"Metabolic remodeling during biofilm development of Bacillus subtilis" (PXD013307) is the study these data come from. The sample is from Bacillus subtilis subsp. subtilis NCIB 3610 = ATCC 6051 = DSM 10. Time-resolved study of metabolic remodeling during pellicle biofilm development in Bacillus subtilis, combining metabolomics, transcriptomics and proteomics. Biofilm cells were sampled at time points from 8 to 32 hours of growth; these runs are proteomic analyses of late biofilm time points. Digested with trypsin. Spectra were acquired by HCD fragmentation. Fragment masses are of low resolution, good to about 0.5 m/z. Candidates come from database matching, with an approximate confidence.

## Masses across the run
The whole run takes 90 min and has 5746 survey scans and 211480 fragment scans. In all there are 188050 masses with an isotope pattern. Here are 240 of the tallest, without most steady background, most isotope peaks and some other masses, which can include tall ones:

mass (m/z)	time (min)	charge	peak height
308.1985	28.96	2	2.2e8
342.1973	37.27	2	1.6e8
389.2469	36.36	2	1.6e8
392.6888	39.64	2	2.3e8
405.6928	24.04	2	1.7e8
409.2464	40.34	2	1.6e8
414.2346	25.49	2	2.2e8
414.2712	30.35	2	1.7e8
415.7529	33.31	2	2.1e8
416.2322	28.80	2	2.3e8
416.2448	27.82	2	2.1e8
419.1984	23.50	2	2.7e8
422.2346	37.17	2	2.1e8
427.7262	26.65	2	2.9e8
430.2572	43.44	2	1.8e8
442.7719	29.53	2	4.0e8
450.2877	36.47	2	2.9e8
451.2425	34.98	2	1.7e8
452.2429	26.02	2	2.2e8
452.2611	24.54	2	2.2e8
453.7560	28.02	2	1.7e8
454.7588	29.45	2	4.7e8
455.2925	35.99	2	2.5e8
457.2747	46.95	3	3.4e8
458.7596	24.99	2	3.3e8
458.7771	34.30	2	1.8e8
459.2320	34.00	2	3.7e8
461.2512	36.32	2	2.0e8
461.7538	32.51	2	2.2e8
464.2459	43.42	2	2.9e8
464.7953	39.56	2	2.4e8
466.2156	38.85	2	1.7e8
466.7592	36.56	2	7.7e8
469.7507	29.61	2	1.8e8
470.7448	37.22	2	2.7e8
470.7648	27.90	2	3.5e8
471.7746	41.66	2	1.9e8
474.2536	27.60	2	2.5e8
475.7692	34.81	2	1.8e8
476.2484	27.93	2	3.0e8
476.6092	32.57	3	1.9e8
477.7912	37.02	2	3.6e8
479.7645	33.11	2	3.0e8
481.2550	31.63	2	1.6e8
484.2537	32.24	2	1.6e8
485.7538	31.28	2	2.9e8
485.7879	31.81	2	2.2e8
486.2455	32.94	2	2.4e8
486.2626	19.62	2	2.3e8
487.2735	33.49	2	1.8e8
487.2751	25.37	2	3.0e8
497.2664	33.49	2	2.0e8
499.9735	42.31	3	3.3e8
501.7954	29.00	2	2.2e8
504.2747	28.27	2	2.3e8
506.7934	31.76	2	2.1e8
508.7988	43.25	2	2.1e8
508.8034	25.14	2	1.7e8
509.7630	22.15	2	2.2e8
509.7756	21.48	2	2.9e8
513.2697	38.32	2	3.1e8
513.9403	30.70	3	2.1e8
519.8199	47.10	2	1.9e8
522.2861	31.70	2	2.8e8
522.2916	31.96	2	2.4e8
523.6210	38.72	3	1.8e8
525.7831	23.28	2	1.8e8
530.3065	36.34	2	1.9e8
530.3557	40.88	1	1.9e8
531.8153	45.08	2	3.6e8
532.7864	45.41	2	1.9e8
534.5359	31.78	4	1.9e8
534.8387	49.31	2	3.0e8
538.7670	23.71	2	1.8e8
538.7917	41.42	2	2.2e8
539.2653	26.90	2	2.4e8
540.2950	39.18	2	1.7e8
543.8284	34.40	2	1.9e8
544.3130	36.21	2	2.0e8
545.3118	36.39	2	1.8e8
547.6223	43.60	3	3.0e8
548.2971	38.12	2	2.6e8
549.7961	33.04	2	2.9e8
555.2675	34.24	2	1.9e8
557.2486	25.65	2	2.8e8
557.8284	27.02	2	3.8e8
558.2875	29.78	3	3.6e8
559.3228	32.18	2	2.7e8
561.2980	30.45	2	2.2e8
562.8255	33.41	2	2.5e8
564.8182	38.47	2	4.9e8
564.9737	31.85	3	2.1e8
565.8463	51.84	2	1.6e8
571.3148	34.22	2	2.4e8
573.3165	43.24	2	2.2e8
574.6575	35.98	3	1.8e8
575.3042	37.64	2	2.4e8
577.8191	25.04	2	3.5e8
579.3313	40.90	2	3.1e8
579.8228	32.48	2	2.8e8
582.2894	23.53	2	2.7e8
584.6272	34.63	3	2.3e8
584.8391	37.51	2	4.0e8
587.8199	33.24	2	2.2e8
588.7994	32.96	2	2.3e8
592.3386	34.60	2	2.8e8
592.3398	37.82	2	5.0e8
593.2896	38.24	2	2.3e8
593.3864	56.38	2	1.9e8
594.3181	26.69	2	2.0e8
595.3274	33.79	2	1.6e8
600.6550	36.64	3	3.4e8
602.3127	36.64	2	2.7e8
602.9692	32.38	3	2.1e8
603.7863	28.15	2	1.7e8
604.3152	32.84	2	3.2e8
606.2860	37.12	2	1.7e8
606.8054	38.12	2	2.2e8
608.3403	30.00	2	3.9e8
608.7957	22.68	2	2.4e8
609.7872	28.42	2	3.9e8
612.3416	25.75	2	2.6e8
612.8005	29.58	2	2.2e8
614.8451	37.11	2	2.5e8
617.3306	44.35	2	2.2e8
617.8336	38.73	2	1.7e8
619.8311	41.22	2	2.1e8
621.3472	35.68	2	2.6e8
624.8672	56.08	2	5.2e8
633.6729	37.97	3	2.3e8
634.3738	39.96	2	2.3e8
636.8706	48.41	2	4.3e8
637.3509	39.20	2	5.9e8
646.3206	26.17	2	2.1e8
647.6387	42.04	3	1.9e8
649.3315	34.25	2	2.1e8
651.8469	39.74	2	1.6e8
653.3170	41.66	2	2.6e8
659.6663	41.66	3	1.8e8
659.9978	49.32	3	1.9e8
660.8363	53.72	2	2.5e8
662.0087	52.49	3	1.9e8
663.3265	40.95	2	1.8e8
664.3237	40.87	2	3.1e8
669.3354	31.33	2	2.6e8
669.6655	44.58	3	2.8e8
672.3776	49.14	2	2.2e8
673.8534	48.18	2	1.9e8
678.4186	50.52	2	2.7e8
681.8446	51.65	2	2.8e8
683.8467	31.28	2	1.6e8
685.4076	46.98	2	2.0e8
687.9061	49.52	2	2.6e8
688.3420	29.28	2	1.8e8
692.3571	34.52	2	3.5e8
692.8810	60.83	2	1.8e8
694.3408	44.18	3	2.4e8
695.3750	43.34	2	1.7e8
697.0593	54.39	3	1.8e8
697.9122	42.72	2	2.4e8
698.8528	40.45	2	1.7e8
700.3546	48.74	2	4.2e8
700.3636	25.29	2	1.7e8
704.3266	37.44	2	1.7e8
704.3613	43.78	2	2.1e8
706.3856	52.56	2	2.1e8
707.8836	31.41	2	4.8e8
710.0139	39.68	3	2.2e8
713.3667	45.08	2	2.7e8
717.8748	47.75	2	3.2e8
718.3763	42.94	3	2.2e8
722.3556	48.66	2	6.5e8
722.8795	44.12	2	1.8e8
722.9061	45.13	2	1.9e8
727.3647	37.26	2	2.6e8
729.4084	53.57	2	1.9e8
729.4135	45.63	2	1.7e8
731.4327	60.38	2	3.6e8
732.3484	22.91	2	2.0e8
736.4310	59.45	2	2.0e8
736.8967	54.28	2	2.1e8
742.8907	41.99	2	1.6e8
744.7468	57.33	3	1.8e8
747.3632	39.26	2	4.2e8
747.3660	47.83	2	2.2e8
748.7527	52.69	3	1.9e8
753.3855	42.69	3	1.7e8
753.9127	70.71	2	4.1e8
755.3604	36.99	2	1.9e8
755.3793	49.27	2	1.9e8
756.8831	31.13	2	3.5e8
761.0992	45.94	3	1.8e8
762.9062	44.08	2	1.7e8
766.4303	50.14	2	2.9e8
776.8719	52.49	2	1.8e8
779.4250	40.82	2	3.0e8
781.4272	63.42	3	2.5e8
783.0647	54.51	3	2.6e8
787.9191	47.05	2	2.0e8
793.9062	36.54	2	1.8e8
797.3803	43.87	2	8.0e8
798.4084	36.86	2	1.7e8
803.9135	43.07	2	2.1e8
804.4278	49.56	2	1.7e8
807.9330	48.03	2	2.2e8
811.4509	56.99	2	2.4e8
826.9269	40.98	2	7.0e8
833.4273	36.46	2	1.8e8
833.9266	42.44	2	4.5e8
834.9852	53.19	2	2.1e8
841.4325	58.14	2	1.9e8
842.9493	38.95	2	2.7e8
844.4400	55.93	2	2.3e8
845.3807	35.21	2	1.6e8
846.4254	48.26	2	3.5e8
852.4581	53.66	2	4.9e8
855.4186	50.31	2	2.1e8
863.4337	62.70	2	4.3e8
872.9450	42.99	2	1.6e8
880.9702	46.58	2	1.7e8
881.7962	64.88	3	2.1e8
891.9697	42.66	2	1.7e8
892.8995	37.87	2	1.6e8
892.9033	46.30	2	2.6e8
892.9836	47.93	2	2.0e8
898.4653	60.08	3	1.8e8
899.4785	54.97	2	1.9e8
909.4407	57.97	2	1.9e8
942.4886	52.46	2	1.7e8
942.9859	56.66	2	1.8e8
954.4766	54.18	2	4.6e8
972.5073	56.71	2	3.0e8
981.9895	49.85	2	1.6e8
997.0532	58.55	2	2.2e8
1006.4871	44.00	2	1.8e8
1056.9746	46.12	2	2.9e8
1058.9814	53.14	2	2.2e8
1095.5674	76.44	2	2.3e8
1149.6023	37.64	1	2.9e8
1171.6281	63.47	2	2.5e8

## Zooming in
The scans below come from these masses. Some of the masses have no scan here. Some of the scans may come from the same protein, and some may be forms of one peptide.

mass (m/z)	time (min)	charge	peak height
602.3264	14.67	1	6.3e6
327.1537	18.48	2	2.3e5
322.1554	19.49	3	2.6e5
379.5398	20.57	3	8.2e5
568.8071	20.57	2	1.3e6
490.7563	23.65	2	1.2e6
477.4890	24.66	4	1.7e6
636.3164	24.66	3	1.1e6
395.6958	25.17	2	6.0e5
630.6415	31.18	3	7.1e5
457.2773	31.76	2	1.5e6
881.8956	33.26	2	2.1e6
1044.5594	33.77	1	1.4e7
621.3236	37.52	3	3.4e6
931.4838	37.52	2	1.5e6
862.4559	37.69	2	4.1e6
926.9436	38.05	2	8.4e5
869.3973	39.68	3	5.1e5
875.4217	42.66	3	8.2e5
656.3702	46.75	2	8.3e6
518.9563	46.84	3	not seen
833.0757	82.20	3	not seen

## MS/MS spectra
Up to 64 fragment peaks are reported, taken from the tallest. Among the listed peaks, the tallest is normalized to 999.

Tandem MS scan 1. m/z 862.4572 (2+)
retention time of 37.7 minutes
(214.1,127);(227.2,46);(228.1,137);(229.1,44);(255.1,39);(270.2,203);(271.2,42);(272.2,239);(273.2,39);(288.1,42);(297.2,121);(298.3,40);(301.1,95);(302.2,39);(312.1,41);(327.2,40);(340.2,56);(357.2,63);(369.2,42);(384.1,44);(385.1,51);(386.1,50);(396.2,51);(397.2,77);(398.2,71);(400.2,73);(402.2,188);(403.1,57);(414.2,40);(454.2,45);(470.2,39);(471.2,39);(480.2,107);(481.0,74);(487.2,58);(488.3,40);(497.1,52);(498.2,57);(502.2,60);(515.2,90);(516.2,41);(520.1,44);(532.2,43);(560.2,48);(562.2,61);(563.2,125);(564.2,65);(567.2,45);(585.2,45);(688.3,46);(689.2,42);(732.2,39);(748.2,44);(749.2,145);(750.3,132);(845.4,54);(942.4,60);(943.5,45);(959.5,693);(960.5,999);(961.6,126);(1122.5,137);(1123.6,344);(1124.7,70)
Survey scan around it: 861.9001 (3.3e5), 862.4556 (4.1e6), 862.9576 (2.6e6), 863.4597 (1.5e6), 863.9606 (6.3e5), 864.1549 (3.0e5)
Annotated peaks:
y2 +PR: 272.2
y3 +K: 400.2
y4 +Y: 563.2
y6 +GE: 749.2
y8 +PI: 959.5
y8++: 480.2
y9 +Y: 1122.5
b3 +TSV: 288.1
b4 +N: 402.2
b5 +L: 515.2
y2-NH3: 255.1
y6-NH3: 732.2
y8-NH3: 942.4
b3-H2O: 270.2
b4-H2O: 384.1
b4-NH3: 385.1
b5-NH3: 498.2
b6-NH3: 585.2
a5: 487.2
b4 M+1: 403.1
b5 M+1: 516.2
y8-NH3 M+1: 943.5
Proposed peptides:
1. TSVNLSYPIGEYKPR | confident

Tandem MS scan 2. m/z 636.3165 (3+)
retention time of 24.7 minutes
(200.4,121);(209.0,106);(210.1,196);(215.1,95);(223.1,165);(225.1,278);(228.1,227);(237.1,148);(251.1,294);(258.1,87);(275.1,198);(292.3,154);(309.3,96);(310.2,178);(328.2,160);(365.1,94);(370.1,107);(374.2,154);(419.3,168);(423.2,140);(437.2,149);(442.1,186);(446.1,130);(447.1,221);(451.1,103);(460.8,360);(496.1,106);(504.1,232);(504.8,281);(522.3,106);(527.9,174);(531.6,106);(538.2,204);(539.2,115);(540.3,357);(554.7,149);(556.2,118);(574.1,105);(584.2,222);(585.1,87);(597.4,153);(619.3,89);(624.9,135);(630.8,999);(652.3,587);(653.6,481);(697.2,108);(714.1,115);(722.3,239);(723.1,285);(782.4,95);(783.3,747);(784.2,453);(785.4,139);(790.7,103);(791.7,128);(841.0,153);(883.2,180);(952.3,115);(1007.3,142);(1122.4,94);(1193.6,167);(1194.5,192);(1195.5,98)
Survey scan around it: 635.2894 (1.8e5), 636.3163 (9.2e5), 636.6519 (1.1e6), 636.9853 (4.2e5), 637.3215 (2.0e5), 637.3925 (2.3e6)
Annotated peaks:
y4: 538.2
y5 +N: 652.3
y6 +M: 783.3
y7++ +H: 460.8
y8 +S: 1007.3
y8++: 504.1
y9 +D: 1122.4
y10 +A: 1193.6
y10++: 597.4
y11++ +L: 653.6
y12++ +H: 722.3
y13++ +H: 790.7
b2 +QV: 228.1
b2-H2O: 210.1
b3-NH3: 310.2
b4-H2O: 446.1
b4-NH3: 447.1
b5-NH3: 584.2
b6-NH3: 697.2
y3 or b8++: 451.1
b5-NH3 M+1: 585.1
y6 M+1: 784.2
Proposed peptides:
1. QVVHHLADSHMNSYIR | confident

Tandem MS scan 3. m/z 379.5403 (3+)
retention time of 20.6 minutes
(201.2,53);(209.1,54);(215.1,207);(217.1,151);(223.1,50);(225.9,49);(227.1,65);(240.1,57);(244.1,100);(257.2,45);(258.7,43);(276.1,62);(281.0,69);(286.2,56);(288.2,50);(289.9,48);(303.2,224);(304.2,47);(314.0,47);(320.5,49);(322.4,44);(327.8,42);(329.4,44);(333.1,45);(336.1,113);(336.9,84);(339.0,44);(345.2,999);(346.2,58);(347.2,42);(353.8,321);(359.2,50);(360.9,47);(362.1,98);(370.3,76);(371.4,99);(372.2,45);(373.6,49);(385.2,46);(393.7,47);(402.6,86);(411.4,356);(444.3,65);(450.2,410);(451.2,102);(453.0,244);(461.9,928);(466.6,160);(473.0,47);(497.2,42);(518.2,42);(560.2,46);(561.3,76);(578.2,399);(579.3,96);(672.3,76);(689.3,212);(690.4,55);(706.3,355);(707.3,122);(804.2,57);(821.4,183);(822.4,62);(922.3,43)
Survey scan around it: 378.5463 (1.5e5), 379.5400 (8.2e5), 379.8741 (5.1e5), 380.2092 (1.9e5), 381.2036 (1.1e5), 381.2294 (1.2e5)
Annotated peaks:
y2 +KR: 303.2
y3 +F: 450.2
y4 +Q: 578.2
y5 +Q: 706.3
y5++: 353.8
y6 +D: 821.4
y6++: 411.4
y7++ +T: 461.9
y8++ +L: 518.2
b2 +TL: 215.1
y5-NH3: 689.3
a3: 288.2
y3 M+1: 451.2
y4 M+1: 579.3
y5-NH3 M+1: 690.4
y5 M+1: 707.3
y6 M+1: 822.4
Proposed peptides:
1. TLTDQQFKR | confident

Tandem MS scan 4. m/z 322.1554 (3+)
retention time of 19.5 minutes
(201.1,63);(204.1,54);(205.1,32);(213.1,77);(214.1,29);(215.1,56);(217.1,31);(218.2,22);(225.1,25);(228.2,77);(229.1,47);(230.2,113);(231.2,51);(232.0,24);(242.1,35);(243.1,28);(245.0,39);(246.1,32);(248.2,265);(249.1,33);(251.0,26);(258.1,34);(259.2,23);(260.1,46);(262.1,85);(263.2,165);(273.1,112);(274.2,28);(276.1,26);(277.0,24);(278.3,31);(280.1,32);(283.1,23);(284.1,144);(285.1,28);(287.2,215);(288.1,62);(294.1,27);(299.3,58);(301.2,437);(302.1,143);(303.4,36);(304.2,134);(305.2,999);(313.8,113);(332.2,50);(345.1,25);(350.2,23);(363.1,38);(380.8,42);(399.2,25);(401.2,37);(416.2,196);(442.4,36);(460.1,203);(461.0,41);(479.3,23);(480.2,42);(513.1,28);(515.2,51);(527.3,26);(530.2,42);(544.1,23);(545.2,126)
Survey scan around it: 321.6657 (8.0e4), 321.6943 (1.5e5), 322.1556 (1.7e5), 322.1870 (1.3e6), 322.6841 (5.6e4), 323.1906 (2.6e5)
Annotated peaks:
y2 +TK: 248.2
y4 +PD: 460.1
b5++: 301.2
y4 M+1: 461.0
Proposed peptides:
1. GFYHPDTK | probable

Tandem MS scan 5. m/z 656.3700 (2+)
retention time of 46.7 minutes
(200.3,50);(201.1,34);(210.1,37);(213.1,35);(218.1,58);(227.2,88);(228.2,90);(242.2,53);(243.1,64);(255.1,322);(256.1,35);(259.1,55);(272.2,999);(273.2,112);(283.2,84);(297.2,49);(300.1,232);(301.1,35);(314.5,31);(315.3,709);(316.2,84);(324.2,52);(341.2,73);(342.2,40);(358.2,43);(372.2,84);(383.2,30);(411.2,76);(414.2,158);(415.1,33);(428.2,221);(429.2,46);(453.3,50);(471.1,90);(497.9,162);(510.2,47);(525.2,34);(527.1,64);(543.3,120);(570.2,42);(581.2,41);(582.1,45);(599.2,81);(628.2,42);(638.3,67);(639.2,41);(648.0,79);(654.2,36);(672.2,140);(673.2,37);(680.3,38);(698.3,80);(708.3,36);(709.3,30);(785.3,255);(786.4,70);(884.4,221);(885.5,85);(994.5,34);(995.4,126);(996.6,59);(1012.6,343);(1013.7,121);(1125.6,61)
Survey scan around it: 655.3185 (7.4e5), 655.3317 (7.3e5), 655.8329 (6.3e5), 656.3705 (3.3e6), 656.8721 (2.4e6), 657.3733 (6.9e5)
Annotated peaks:
y2 +AK: 218.1
y3 +P: 315.3
y4 +V: 414.2
y5 +E: 543.3
y6 +E: 672.2
y7 +L: 785.3
y8 +V: 884.4
y9 +Q: 1012.6
y10 +I: 1125.6
b2 +WI: 300.1
b3 +Q: 428.2
b4 +V: 527.1
y2-NH3: 201.1
y3-H2O: 297.2
y5-H2O: 525.2
y9-H2O: 994.5
y9-NH3: 995.4
y9-H2O++: 497.9
b3-NH3: 411.2
b4-NH3: 510.2
a2 or y5++: 272.2
y4 M+1: 415.1
b3 M+1: 429.2
y6 M+1: 673.2
y7 M+1: 786.4
y8 M+1: 885.5
y9-NH3 M+1: 996.6
y9 M+1: 1013.7
Proposed peptides:
1. WIQVLEEVPAK | confident

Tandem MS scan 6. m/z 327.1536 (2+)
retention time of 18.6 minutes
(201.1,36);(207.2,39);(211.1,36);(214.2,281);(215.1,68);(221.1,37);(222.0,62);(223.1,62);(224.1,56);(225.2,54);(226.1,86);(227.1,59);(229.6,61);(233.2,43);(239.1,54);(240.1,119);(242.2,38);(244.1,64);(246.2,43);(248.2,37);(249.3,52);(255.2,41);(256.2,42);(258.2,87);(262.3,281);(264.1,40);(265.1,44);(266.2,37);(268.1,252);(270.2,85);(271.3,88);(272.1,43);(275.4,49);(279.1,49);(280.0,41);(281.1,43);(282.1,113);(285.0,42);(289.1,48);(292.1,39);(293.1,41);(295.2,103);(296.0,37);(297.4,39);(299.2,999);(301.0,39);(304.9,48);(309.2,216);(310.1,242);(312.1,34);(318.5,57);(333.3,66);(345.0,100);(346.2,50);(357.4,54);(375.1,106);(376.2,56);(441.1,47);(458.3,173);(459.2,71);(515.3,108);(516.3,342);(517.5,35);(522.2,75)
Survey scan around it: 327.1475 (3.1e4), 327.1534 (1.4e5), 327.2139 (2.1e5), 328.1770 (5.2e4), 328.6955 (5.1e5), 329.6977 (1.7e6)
Annotated peaks: -
Proposed peptides: unidentified

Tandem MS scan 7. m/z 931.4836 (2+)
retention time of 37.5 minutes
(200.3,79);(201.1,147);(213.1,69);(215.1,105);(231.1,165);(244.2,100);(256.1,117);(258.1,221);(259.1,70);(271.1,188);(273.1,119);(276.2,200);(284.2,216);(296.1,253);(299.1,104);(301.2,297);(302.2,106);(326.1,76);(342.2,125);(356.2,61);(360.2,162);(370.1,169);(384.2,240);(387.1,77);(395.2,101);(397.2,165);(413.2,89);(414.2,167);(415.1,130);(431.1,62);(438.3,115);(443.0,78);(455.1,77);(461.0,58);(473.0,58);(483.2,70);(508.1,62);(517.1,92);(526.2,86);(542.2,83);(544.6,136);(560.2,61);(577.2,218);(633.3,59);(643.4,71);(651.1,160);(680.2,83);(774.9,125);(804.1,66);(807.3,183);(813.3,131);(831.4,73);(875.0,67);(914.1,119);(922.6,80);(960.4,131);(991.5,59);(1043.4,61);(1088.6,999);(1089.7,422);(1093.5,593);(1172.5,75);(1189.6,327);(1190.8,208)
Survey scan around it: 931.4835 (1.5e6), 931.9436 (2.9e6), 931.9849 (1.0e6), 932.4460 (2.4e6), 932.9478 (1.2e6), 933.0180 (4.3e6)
Annotated peaks:
y2 +EK: 276.2
y6: 807.3
y8 +AI: 991.5
y9 +P: 1088.6
y10 +T: 1189.6
y13++ +TEE: 774.9
y14++ +L: 831.4
y15++ +S: 875.0
b2 +LS: 201.1
y2-H2O: 258.1
y5-H2O: 633.3
y10-NH3: 1172.5
b3-H2O: 296.1
b4-H2O: 397.2
b5-H2O: 526.2
a4: 387.1
y5 or y11-H2O++: 651.1
prec-H2O++: 922.6
y9 M+1: 1089.7
y10 M+1: 1190.8
Proposed peptides:
1. LSLTEETPAIRPYDEK | confident

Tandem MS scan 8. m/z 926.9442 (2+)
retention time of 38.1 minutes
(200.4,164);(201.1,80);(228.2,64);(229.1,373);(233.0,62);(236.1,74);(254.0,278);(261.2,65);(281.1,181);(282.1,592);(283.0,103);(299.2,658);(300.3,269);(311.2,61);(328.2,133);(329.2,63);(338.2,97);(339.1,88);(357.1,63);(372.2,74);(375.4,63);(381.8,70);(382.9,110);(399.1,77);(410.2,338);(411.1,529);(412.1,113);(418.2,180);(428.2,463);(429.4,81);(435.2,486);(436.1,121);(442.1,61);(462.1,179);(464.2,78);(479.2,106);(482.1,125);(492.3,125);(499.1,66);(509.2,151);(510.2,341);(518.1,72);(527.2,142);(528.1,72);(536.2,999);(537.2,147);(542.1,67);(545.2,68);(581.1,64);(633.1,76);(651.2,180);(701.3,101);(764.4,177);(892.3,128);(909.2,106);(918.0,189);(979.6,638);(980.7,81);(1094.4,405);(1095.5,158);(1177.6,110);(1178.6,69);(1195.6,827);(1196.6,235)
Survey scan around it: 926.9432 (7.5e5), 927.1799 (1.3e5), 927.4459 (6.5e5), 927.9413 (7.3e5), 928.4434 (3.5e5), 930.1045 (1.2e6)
Annotated peaks:
y2 +YR: 338.2
y3 +P: 435.2
y4 +T: 536.2
y5 +D: 651.2
y6 +L: 764.4
y7 +Q: 892.3
y8 +S: 979.6
y9 +D: 1094.4
y10 +T: 1195.6
b3 +QAV: 299.2
b4 +E: 428.2
b5 +V: 527.2
y3-NH3: 418.2
y10-H2O: 1177.6
b3-H2O: 281.1
b3-NH3: 282.1
b4-H2O: 410.2
b4-NH3: 411.1
b5-H2O: 509.2
b5-NH3: 510.2
prec-H2O++: 918.0
b4-NH3 M+1: 412.1
b4 M+1: 429.4
y3 M+1: 436.1
y4 M+1: 537.2
y8 M+1: 980.7
y9 M+1: 1095.5
y10 M+1: 1196.6
Proposed peptides:
1. QAVEVMTDSQLDTPYR | confident

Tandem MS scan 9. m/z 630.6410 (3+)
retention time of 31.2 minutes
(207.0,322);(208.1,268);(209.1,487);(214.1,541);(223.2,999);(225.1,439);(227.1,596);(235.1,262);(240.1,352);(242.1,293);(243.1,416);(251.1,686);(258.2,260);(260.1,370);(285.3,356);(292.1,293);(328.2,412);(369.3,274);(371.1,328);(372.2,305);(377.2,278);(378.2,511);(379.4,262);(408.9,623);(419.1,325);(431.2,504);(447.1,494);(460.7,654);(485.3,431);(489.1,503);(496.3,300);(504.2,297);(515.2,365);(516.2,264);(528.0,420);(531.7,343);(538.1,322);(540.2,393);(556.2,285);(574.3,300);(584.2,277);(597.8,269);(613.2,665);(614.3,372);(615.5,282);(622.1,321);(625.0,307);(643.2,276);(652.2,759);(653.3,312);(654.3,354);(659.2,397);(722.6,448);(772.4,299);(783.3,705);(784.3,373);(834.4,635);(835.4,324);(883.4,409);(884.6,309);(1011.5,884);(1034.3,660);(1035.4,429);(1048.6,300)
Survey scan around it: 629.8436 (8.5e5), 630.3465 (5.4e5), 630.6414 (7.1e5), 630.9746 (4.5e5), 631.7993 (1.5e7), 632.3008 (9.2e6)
Compared with scan 2, the neutral mass is about 17.03 Da lighter. Recurring here: that scan's y4, y5, y6, y8++ and y12++.
Annotated peaks:
y4: 538.1
y5 +N: 652.2
y6 +M: 783.3
y8++ +SH: 504.2
y11++ +LAD: 654.3
y12++ +H: 722.6
b4: 447.1
b5 +H: 584.2
b8 +LAD: 883.4
b3-H2O: 292.1
a5: 556.2
y5 M+1: 653.3
y6 M+1: 784.3
Proposed peptides:
1. [Gln->pyro-Glu]-QVVHHLADSHMNSYIR | probable

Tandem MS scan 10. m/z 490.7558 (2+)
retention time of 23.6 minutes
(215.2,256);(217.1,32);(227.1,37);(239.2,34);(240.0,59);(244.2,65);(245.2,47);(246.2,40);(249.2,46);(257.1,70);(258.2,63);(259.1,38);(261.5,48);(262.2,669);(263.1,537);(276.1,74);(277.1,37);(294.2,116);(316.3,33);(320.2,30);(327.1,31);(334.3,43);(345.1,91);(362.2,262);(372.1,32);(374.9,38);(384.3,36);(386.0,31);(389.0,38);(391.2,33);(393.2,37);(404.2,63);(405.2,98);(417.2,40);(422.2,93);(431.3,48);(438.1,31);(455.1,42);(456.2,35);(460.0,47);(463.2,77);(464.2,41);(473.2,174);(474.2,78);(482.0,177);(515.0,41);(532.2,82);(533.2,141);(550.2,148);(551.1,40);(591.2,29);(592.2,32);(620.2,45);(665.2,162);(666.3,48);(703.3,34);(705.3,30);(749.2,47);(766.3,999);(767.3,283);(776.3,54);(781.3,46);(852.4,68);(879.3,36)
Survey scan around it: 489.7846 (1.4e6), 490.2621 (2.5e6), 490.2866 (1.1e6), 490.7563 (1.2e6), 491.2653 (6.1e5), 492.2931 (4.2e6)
Against scan 3, this peptide measures about 156.10 Da lighter. The peaks in common include that scan's b2. Moved by the same mass: that scan's y3 to 294.2 (y2 here), y4 to 422.2 (y3 here), y5 to 550.2 (y4 here), y6 to 665.2 (y5 here).
Annotated peaks:
y2 +FK: 294.2
y3 +Q: 422.2
y4 +Q: 550.2
y5 +D: 665.2
y6 +T: 766.3
y7 +L: 879.3
b2 +TL: 215.2
b3 +T: 316.3
y3-H2O: 404.2
y3-NH3: 405.2
y4-H2O: 532.2
y4-NH3: 533.2
prec-H2O++: 482.0
y4 M+1: 551.1
y5 M+1: 666.3
y6 M+1: 767.3
Proposed peptides:
1. TLTDQQFK | confident

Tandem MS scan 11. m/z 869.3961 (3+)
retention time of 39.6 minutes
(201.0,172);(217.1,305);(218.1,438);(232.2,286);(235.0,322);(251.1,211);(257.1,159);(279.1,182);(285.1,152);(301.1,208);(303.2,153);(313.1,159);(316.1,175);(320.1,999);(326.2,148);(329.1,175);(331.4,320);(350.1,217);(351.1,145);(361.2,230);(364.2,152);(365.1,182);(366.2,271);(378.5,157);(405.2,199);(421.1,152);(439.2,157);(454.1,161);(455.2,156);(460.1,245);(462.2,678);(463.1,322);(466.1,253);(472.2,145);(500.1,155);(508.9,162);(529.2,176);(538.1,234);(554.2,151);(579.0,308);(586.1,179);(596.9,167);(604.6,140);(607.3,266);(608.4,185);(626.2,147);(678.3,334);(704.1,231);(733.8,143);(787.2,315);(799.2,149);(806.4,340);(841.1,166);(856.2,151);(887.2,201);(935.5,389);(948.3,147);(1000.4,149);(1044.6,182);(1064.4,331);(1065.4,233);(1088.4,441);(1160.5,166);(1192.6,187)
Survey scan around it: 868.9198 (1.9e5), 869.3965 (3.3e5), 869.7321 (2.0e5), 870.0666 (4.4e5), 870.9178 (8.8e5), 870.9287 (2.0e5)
Annotated peaks: -
Proposed peptides: no peptide assigned

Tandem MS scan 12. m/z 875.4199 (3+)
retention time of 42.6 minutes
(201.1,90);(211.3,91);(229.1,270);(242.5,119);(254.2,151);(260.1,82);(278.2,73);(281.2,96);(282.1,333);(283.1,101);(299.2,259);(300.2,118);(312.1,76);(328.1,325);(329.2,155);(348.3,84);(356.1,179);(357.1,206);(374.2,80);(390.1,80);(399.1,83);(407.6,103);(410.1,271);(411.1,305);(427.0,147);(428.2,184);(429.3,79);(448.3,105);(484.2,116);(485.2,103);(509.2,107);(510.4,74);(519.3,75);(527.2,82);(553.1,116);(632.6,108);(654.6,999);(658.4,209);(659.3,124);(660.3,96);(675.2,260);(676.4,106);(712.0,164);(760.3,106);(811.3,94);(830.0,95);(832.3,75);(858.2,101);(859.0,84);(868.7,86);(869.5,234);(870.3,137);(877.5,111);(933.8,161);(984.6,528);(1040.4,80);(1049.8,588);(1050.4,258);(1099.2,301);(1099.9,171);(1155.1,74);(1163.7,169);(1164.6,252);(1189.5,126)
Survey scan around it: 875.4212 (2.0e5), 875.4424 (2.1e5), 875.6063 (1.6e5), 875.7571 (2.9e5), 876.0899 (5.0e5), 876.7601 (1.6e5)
Compared with scan 8, the neutral mass is about 771.36 Da heavier. Recurring here: that scan's b3, b4 and b5.
Annotated peaks:
y6: 675.2
y11++: 654.6
y12++ +D: 712.0
y14++ +QL: 832.3
y16++ +DS: 933.8
y18++ +MT: 1049.8
y19++ +V: 1099.2
y20++ +E: 1163.7
b3 +QAV: 299.2
b4 +E: 428.2
b5 +V: 527.2
b6 +M: 658.4
y10-NH3: 1189.5
y18-H2O++: 1040.4
b3-NH3: 282.1
b4-NH3: 411.1
b5-H2O: 509.2
b3-H2O or y4++: 281.2
prec-H2O+++: 869.5
y6 M+1: 676.4
Proposed peptides:
1. QAVEVMTDSQLDTPYRDGGWTVR | probable

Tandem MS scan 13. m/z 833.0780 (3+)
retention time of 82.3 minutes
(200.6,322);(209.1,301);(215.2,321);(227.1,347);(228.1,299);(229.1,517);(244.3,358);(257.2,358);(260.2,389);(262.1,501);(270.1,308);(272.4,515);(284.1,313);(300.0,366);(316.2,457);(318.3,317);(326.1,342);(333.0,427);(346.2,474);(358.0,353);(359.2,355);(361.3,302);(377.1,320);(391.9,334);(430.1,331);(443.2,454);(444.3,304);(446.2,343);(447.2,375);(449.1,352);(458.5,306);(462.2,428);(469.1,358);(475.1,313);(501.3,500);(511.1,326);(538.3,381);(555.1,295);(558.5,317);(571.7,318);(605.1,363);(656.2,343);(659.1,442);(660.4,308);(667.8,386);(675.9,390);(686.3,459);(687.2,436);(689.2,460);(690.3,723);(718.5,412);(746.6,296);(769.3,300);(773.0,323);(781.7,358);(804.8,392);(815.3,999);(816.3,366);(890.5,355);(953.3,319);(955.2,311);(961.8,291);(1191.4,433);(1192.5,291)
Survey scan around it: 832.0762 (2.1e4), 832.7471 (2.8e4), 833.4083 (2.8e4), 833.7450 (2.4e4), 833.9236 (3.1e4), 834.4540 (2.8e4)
Annotated peaks: -
Proposed peptides: not identified

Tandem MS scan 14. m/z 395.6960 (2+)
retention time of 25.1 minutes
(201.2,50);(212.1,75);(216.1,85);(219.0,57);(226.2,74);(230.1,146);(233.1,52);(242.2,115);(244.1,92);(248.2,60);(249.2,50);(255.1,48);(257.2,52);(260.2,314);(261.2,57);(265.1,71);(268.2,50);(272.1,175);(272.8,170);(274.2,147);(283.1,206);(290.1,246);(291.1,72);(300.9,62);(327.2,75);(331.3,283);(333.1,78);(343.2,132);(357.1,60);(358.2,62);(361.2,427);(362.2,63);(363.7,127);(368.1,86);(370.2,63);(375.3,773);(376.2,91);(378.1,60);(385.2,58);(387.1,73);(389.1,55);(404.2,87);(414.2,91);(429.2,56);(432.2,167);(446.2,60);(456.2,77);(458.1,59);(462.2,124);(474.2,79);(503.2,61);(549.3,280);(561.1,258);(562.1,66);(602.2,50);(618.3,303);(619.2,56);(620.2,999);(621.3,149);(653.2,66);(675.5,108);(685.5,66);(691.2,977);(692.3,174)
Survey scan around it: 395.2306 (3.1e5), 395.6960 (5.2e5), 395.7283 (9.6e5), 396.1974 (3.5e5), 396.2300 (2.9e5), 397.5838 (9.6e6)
Annotated peaks:
y2 +VR: 274.2
y3 +T: 375.3
y5 +GW: 618.3
y6 +G: 675.5
b3 +DGG: 230.1
y2-NH3: 257.2
y3-NH3: 358.2
b3-H2O: 212.1
y3 M+1: 376.2
y5 M+1: 619.2
Proposed peptides:
1. DGGWTVR | probable

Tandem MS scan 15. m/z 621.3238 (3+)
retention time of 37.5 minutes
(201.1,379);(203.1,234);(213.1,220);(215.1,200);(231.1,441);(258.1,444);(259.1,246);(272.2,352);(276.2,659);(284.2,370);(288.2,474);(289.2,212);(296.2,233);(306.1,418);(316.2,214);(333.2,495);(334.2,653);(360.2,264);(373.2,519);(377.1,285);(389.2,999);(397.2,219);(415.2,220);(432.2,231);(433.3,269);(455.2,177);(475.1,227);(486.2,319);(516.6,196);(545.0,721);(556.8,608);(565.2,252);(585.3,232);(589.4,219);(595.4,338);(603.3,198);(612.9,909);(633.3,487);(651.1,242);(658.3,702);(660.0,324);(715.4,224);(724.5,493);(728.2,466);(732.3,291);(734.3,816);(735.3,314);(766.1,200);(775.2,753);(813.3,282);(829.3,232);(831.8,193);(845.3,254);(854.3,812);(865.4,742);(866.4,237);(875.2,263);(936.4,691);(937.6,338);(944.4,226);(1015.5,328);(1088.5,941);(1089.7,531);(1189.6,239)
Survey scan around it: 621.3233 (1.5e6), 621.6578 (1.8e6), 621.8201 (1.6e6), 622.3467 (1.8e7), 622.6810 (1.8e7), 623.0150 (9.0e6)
Same neutral mass as scan 7, at another charge and at about the same time. The peaks in common include that scan's b2, y2, y9, y10, y13++, y14++ and y15++.
Annotated peaks:
y2 +EK: 276.2
y9: 1088.5
y9++: 545.0
y10 +T: 1189.6
y10++: 595.4
y11++ +E: 660.0
y12++ +E: 724.5
y13++ +T: 775.2
y14++ +L: 831.8
y15++ +S: 875.2
b2 +LS: 201.1
b4 +LT: 415.2
y12-H2O++: 715.4
y13-H2O++: 766.1
b3-H2O: 296.2
b4-H2O or y10+++: 397.2
y11-H2O++ or y5: 651.1
y9 M+1: 1089.7
Proposed peptides:
1. LSLTEETPAIRPYDEK | confident

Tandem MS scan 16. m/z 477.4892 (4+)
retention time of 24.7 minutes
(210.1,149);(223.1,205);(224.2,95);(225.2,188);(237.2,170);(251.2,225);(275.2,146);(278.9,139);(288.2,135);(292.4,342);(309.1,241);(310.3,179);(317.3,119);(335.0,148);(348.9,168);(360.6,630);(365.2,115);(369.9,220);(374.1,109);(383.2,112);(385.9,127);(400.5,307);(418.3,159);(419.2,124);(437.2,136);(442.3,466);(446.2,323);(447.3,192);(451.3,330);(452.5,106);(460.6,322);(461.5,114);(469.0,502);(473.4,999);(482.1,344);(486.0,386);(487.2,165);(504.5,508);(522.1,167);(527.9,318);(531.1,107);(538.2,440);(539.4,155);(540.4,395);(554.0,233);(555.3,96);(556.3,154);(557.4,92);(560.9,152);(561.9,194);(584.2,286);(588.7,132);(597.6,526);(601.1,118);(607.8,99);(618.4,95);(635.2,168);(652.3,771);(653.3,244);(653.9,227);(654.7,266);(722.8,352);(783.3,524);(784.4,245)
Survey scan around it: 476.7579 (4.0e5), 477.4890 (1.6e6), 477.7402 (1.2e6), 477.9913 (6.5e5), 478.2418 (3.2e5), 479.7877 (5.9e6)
The same neutral mass as scan 2, at another charge and at about the same time. Shared peaks include that scan's y4, y5, y6, y8++, y10++, y11++ and y12++.
Annotated peaks:
y2 +IR: 288.2
y3 +Y: 451.3
y4 +S: 538.2
y5 +N: 652.3
y6 +M: 783.3
y8++ +SH: 504.5
y9++ +D: 561.9
y10++ +A: 597.6
y11++ +L: 653.9
y12++ +H: 722.8
y12+++: 482.1
y13+++ +H: 527.9
b5: 601.1
b2-H2O: 210.1
b3-H2O: 309.1
b5-NH3: 584.2
y3 M+1: 452.5
y4 M+1: 539.4
y5 M+1: 653.3
y6 M+1: 784.4
Proposed peptides:
1. QVVHHLADSHMNSYIR | confident

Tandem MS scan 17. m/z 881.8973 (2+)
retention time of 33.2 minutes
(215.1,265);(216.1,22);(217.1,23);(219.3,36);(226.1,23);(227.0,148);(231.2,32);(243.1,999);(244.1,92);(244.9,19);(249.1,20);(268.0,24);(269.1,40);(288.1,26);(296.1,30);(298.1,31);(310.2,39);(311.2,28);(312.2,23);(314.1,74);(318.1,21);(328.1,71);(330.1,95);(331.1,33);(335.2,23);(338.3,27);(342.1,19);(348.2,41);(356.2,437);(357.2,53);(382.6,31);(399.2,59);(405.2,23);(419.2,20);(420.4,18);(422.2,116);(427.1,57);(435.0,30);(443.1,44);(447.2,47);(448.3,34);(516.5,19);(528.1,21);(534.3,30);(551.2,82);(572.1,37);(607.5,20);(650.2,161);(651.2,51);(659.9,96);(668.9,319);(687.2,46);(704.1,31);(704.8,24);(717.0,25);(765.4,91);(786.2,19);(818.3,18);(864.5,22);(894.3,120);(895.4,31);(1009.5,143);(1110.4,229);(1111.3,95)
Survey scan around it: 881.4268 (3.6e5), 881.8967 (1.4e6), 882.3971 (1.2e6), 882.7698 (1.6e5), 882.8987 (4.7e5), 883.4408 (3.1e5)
Annotated peaks:
y2 +C[Carbamidomethyl]R: 335.2
y3 +S: 422.2
y4 +E: 551.2
y5 +V: 650.2
y6 +D: 765.4
y7 +E: 894.3
y8 +D: 1009.5
y9 +T: 1110.4
y11++ +PE: 668.9
b2 +IE: 243.1
b3 +L: 356.2
b4 +A: 427.1
y2-NH3: 318.1
y11-H2O++: 659.9
b3-H2O: 338.3
a2: 215.1
a4: 399.2
b3 M+1: 357.2
y5 M+1: 651.2
y7 M+1: 895.4
y9 M+1: 1111.3
Proposed peptides:
1. IELAPETDEDVESC[Carbamidomethyl]R | confident

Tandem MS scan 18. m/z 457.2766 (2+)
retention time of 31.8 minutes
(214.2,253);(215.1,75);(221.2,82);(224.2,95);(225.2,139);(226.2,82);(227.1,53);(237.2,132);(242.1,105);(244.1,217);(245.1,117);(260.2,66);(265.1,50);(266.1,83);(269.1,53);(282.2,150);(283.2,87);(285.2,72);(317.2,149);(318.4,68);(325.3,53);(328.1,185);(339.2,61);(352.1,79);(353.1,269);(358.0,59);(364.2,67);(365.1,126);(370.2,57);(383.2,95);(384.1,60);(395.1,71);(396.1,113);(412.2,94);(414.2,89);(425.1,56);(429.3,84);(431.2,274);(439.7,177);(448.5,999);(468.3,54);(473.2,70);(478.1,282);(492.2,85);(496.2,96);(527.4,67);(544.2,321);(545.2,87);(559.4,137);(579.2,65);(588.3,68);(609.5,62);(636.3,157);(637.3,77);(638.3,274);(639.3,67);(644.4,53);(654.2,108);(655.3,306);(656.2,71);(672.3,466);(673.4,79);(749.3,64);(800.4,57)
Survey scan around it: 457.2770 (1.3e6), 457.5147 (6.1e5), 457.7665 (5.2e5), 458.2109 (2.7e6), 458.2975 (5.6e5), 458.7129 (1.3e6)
Annotated peaks:
y2 +LK: 260.2
y3 +G: 317.2
y4 +N: 431.2
y5 +L: 544.2
y6 +Q: 672.3
b2 +QI: 242.1
b3 +Q: 370.2
b6 +LNG: 654.2
y4-NH3: 414.2
b3-H2O: 352.1
b3-NH3: 353.1
b5-H2O: 579.2
b6-H2O: 636.3
b7-H2O: 749.3
a2: 214.2
prec-H2O++: 448.5
y5 M+1: 545.2
y6 M+1: 673.4
Proposed peptides:
1. QIQLNGLK | likely
2. QLQLNGLK | unlikely
I/L variants: identical fragment masses.

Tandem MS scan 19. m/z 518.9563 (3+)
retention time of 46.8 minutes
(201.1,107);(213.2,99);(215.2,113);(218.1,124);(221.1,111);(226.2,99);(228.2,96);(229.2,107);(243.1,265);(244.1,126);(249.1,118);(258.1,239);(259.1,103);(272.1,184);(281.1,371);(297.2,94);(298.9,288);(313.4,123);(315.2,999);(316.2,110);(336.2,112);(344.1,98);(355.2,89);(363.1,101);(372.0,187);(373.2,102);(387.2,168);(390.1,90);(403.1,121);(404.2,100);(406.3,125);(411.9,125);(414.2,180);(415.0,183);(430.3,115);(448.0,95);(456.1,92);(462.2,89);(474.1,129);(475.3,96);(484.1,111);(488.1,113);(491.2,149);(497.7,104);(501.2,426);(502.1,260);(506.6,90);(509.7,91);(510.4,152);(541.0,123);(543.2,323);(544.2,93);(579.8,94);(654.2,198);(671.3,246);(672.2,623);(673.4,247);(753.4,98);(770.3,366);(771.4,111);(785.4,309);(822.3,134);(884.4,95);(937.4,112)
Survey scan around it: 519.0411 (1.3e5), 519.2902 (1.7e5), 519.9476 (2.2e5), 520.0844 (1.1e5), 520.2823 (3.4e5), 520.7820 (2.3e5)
Against scan 5, the neutral mass is about 243.12 Da heavier. Recurring here: that scan's y2, y3, y4, y6, y7 and y8. Moved by the same mass: scan 5's b3 to 671.3 (b5 here), b4 to 770.3 (b6 here).
Annotated peaks:
y2 +AK: 218.1
y3 +P: 315.2
y4 +V: 414.2
y6 +EE: 672.2
y7 +L: 785.4
y8 +V: 884.4
b5: 671.3
b5++: 336.2
b6 +V: 770.3
y2-NH3: 201.1
b4++ or y5++: 272.1
b8-H2O++ or y9-H2O++: 497.7
y9++ or b8++: 506.6
y5 or b4: 543.2
y6 M+1: 673.4
b6 M+1: 771.4
Proposed peptides:
1. DKWIQVLEEVPAK | confident

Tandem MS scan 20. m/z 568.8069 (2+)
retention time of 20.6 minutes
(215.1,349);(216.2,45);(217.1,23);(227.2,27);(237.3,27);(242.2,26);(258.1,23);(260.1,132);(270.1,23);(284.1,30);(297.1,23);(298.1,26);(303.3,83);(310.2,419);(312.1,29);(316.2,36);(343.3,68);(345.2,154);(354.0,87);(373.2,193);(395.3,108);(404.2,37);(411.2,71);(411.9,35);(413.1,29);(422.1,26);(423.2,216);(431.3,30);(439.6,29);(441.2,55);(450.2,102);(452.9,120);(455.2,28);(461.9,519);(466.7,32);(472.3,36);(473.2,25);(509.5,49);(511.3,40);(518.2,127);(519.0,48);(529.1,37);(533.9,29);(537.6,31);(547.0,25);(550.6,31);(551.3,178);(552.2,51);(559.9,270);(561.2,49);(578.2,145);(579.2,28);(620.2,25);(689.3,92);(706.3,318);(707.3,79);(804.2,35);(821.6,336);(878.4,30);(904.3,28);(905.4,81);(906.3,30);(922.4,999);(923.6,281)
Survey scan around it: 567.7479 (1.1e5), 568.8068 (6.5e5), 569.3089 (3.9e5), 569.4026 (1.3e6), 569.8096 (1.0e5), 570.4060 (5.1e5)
The same neutral mass as scan 3, at another charge and at about the same time. Recurring here: that scan's y2, y3, y4, y5, y5++, y6, y7++ and y8++.
Annotated peaks:
y2 +KR: 303.3
y3 +F: 450.2
y4 +Q: 578.2
y5 +Q: 706.3
y5++: 354.0
y6 +D: 821.6
y7 +T: 922.4
y7++: 461.9
y8++ +L: 518.2
b2 +TL: 215.1
b3 +T: 316.2
b4 +D: 431.3
y5-NH3: 689.3
y7-NH3: 905.4
y7-H2O++: 452.9
b3-H2O: 298.1
b4-H2O: 413.1
prec-H2O++: 559.9
y4 M+1: 579.2
y5 M+1: 707.3
y7-NH3 M+1: 906.3
y7 M+1: 923.6
Proposed peptides:
1. TLTDQQFKR | confident

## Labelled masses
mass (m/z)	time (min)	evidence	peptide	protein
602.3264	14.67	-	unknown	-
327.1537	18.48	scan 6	unknown	-
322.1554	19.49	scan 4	GFYHPDTK	yfiT
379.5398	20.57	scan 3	TLTDQQFKR	yfiT
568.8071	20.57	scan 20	TLTDQQFKR	yfiT
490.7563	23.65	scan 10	TLTDQQFK	yfiT
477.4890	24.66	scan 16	QVVHHLADSHMNSYIR	yfiT
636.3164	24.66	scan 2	QVVHHLADSHMNSYIR	yfiT
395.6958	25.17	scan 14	DGGWTVR	yfiT
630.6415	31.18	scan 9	[Gln->pyro-Glu]-QVVHHLADSHMNSYIR	yfiT
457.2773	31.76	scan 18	QIQLNGLK (I or L uncertain)	ykuN
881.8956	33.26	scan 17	IELAPETDEDVESC[Carbamidomethyl]R	ykuN
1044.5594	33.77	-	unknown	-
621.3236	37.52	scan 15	LSLTEETPAIRPYDEK	yfiT
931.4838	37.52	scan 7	LSLTEETPAIRPYDEK	yfiT
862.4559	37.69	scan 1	TSVNLSYPIGEYKPR	yfiT
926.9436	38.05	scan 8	QAVEVMTDSQLDTPYR	yfiT
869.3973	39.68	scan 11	unknown	-
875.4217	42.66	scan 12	QAVEVMTDSQLDTPYRDGGWTVR	yfiT
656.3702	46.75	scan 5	WIQVLEEVPAK	yfiT
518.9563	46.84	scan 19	DKWIQVLEEVPAK	yfiT
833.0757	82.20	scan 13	unknown	-

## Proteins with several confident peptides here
- Scans 1, 2, 3, 4, 5, 7, 8, 9, 10, 12, 14, 15, 16, 19 and 20: 11 peptides of Putative metal-dependent hydrolase YfiT (yfiT, O31562). These scans cover residues 2-16, 25-37, 40-78, 81-96 and 129-145 of its 178 residues.
- Scans 17 and 18: 2 peptides of Probable flavodoxin 1 (ykuN, O34737). These scans cover residues 77-84 and 123-137 of its 158 residues.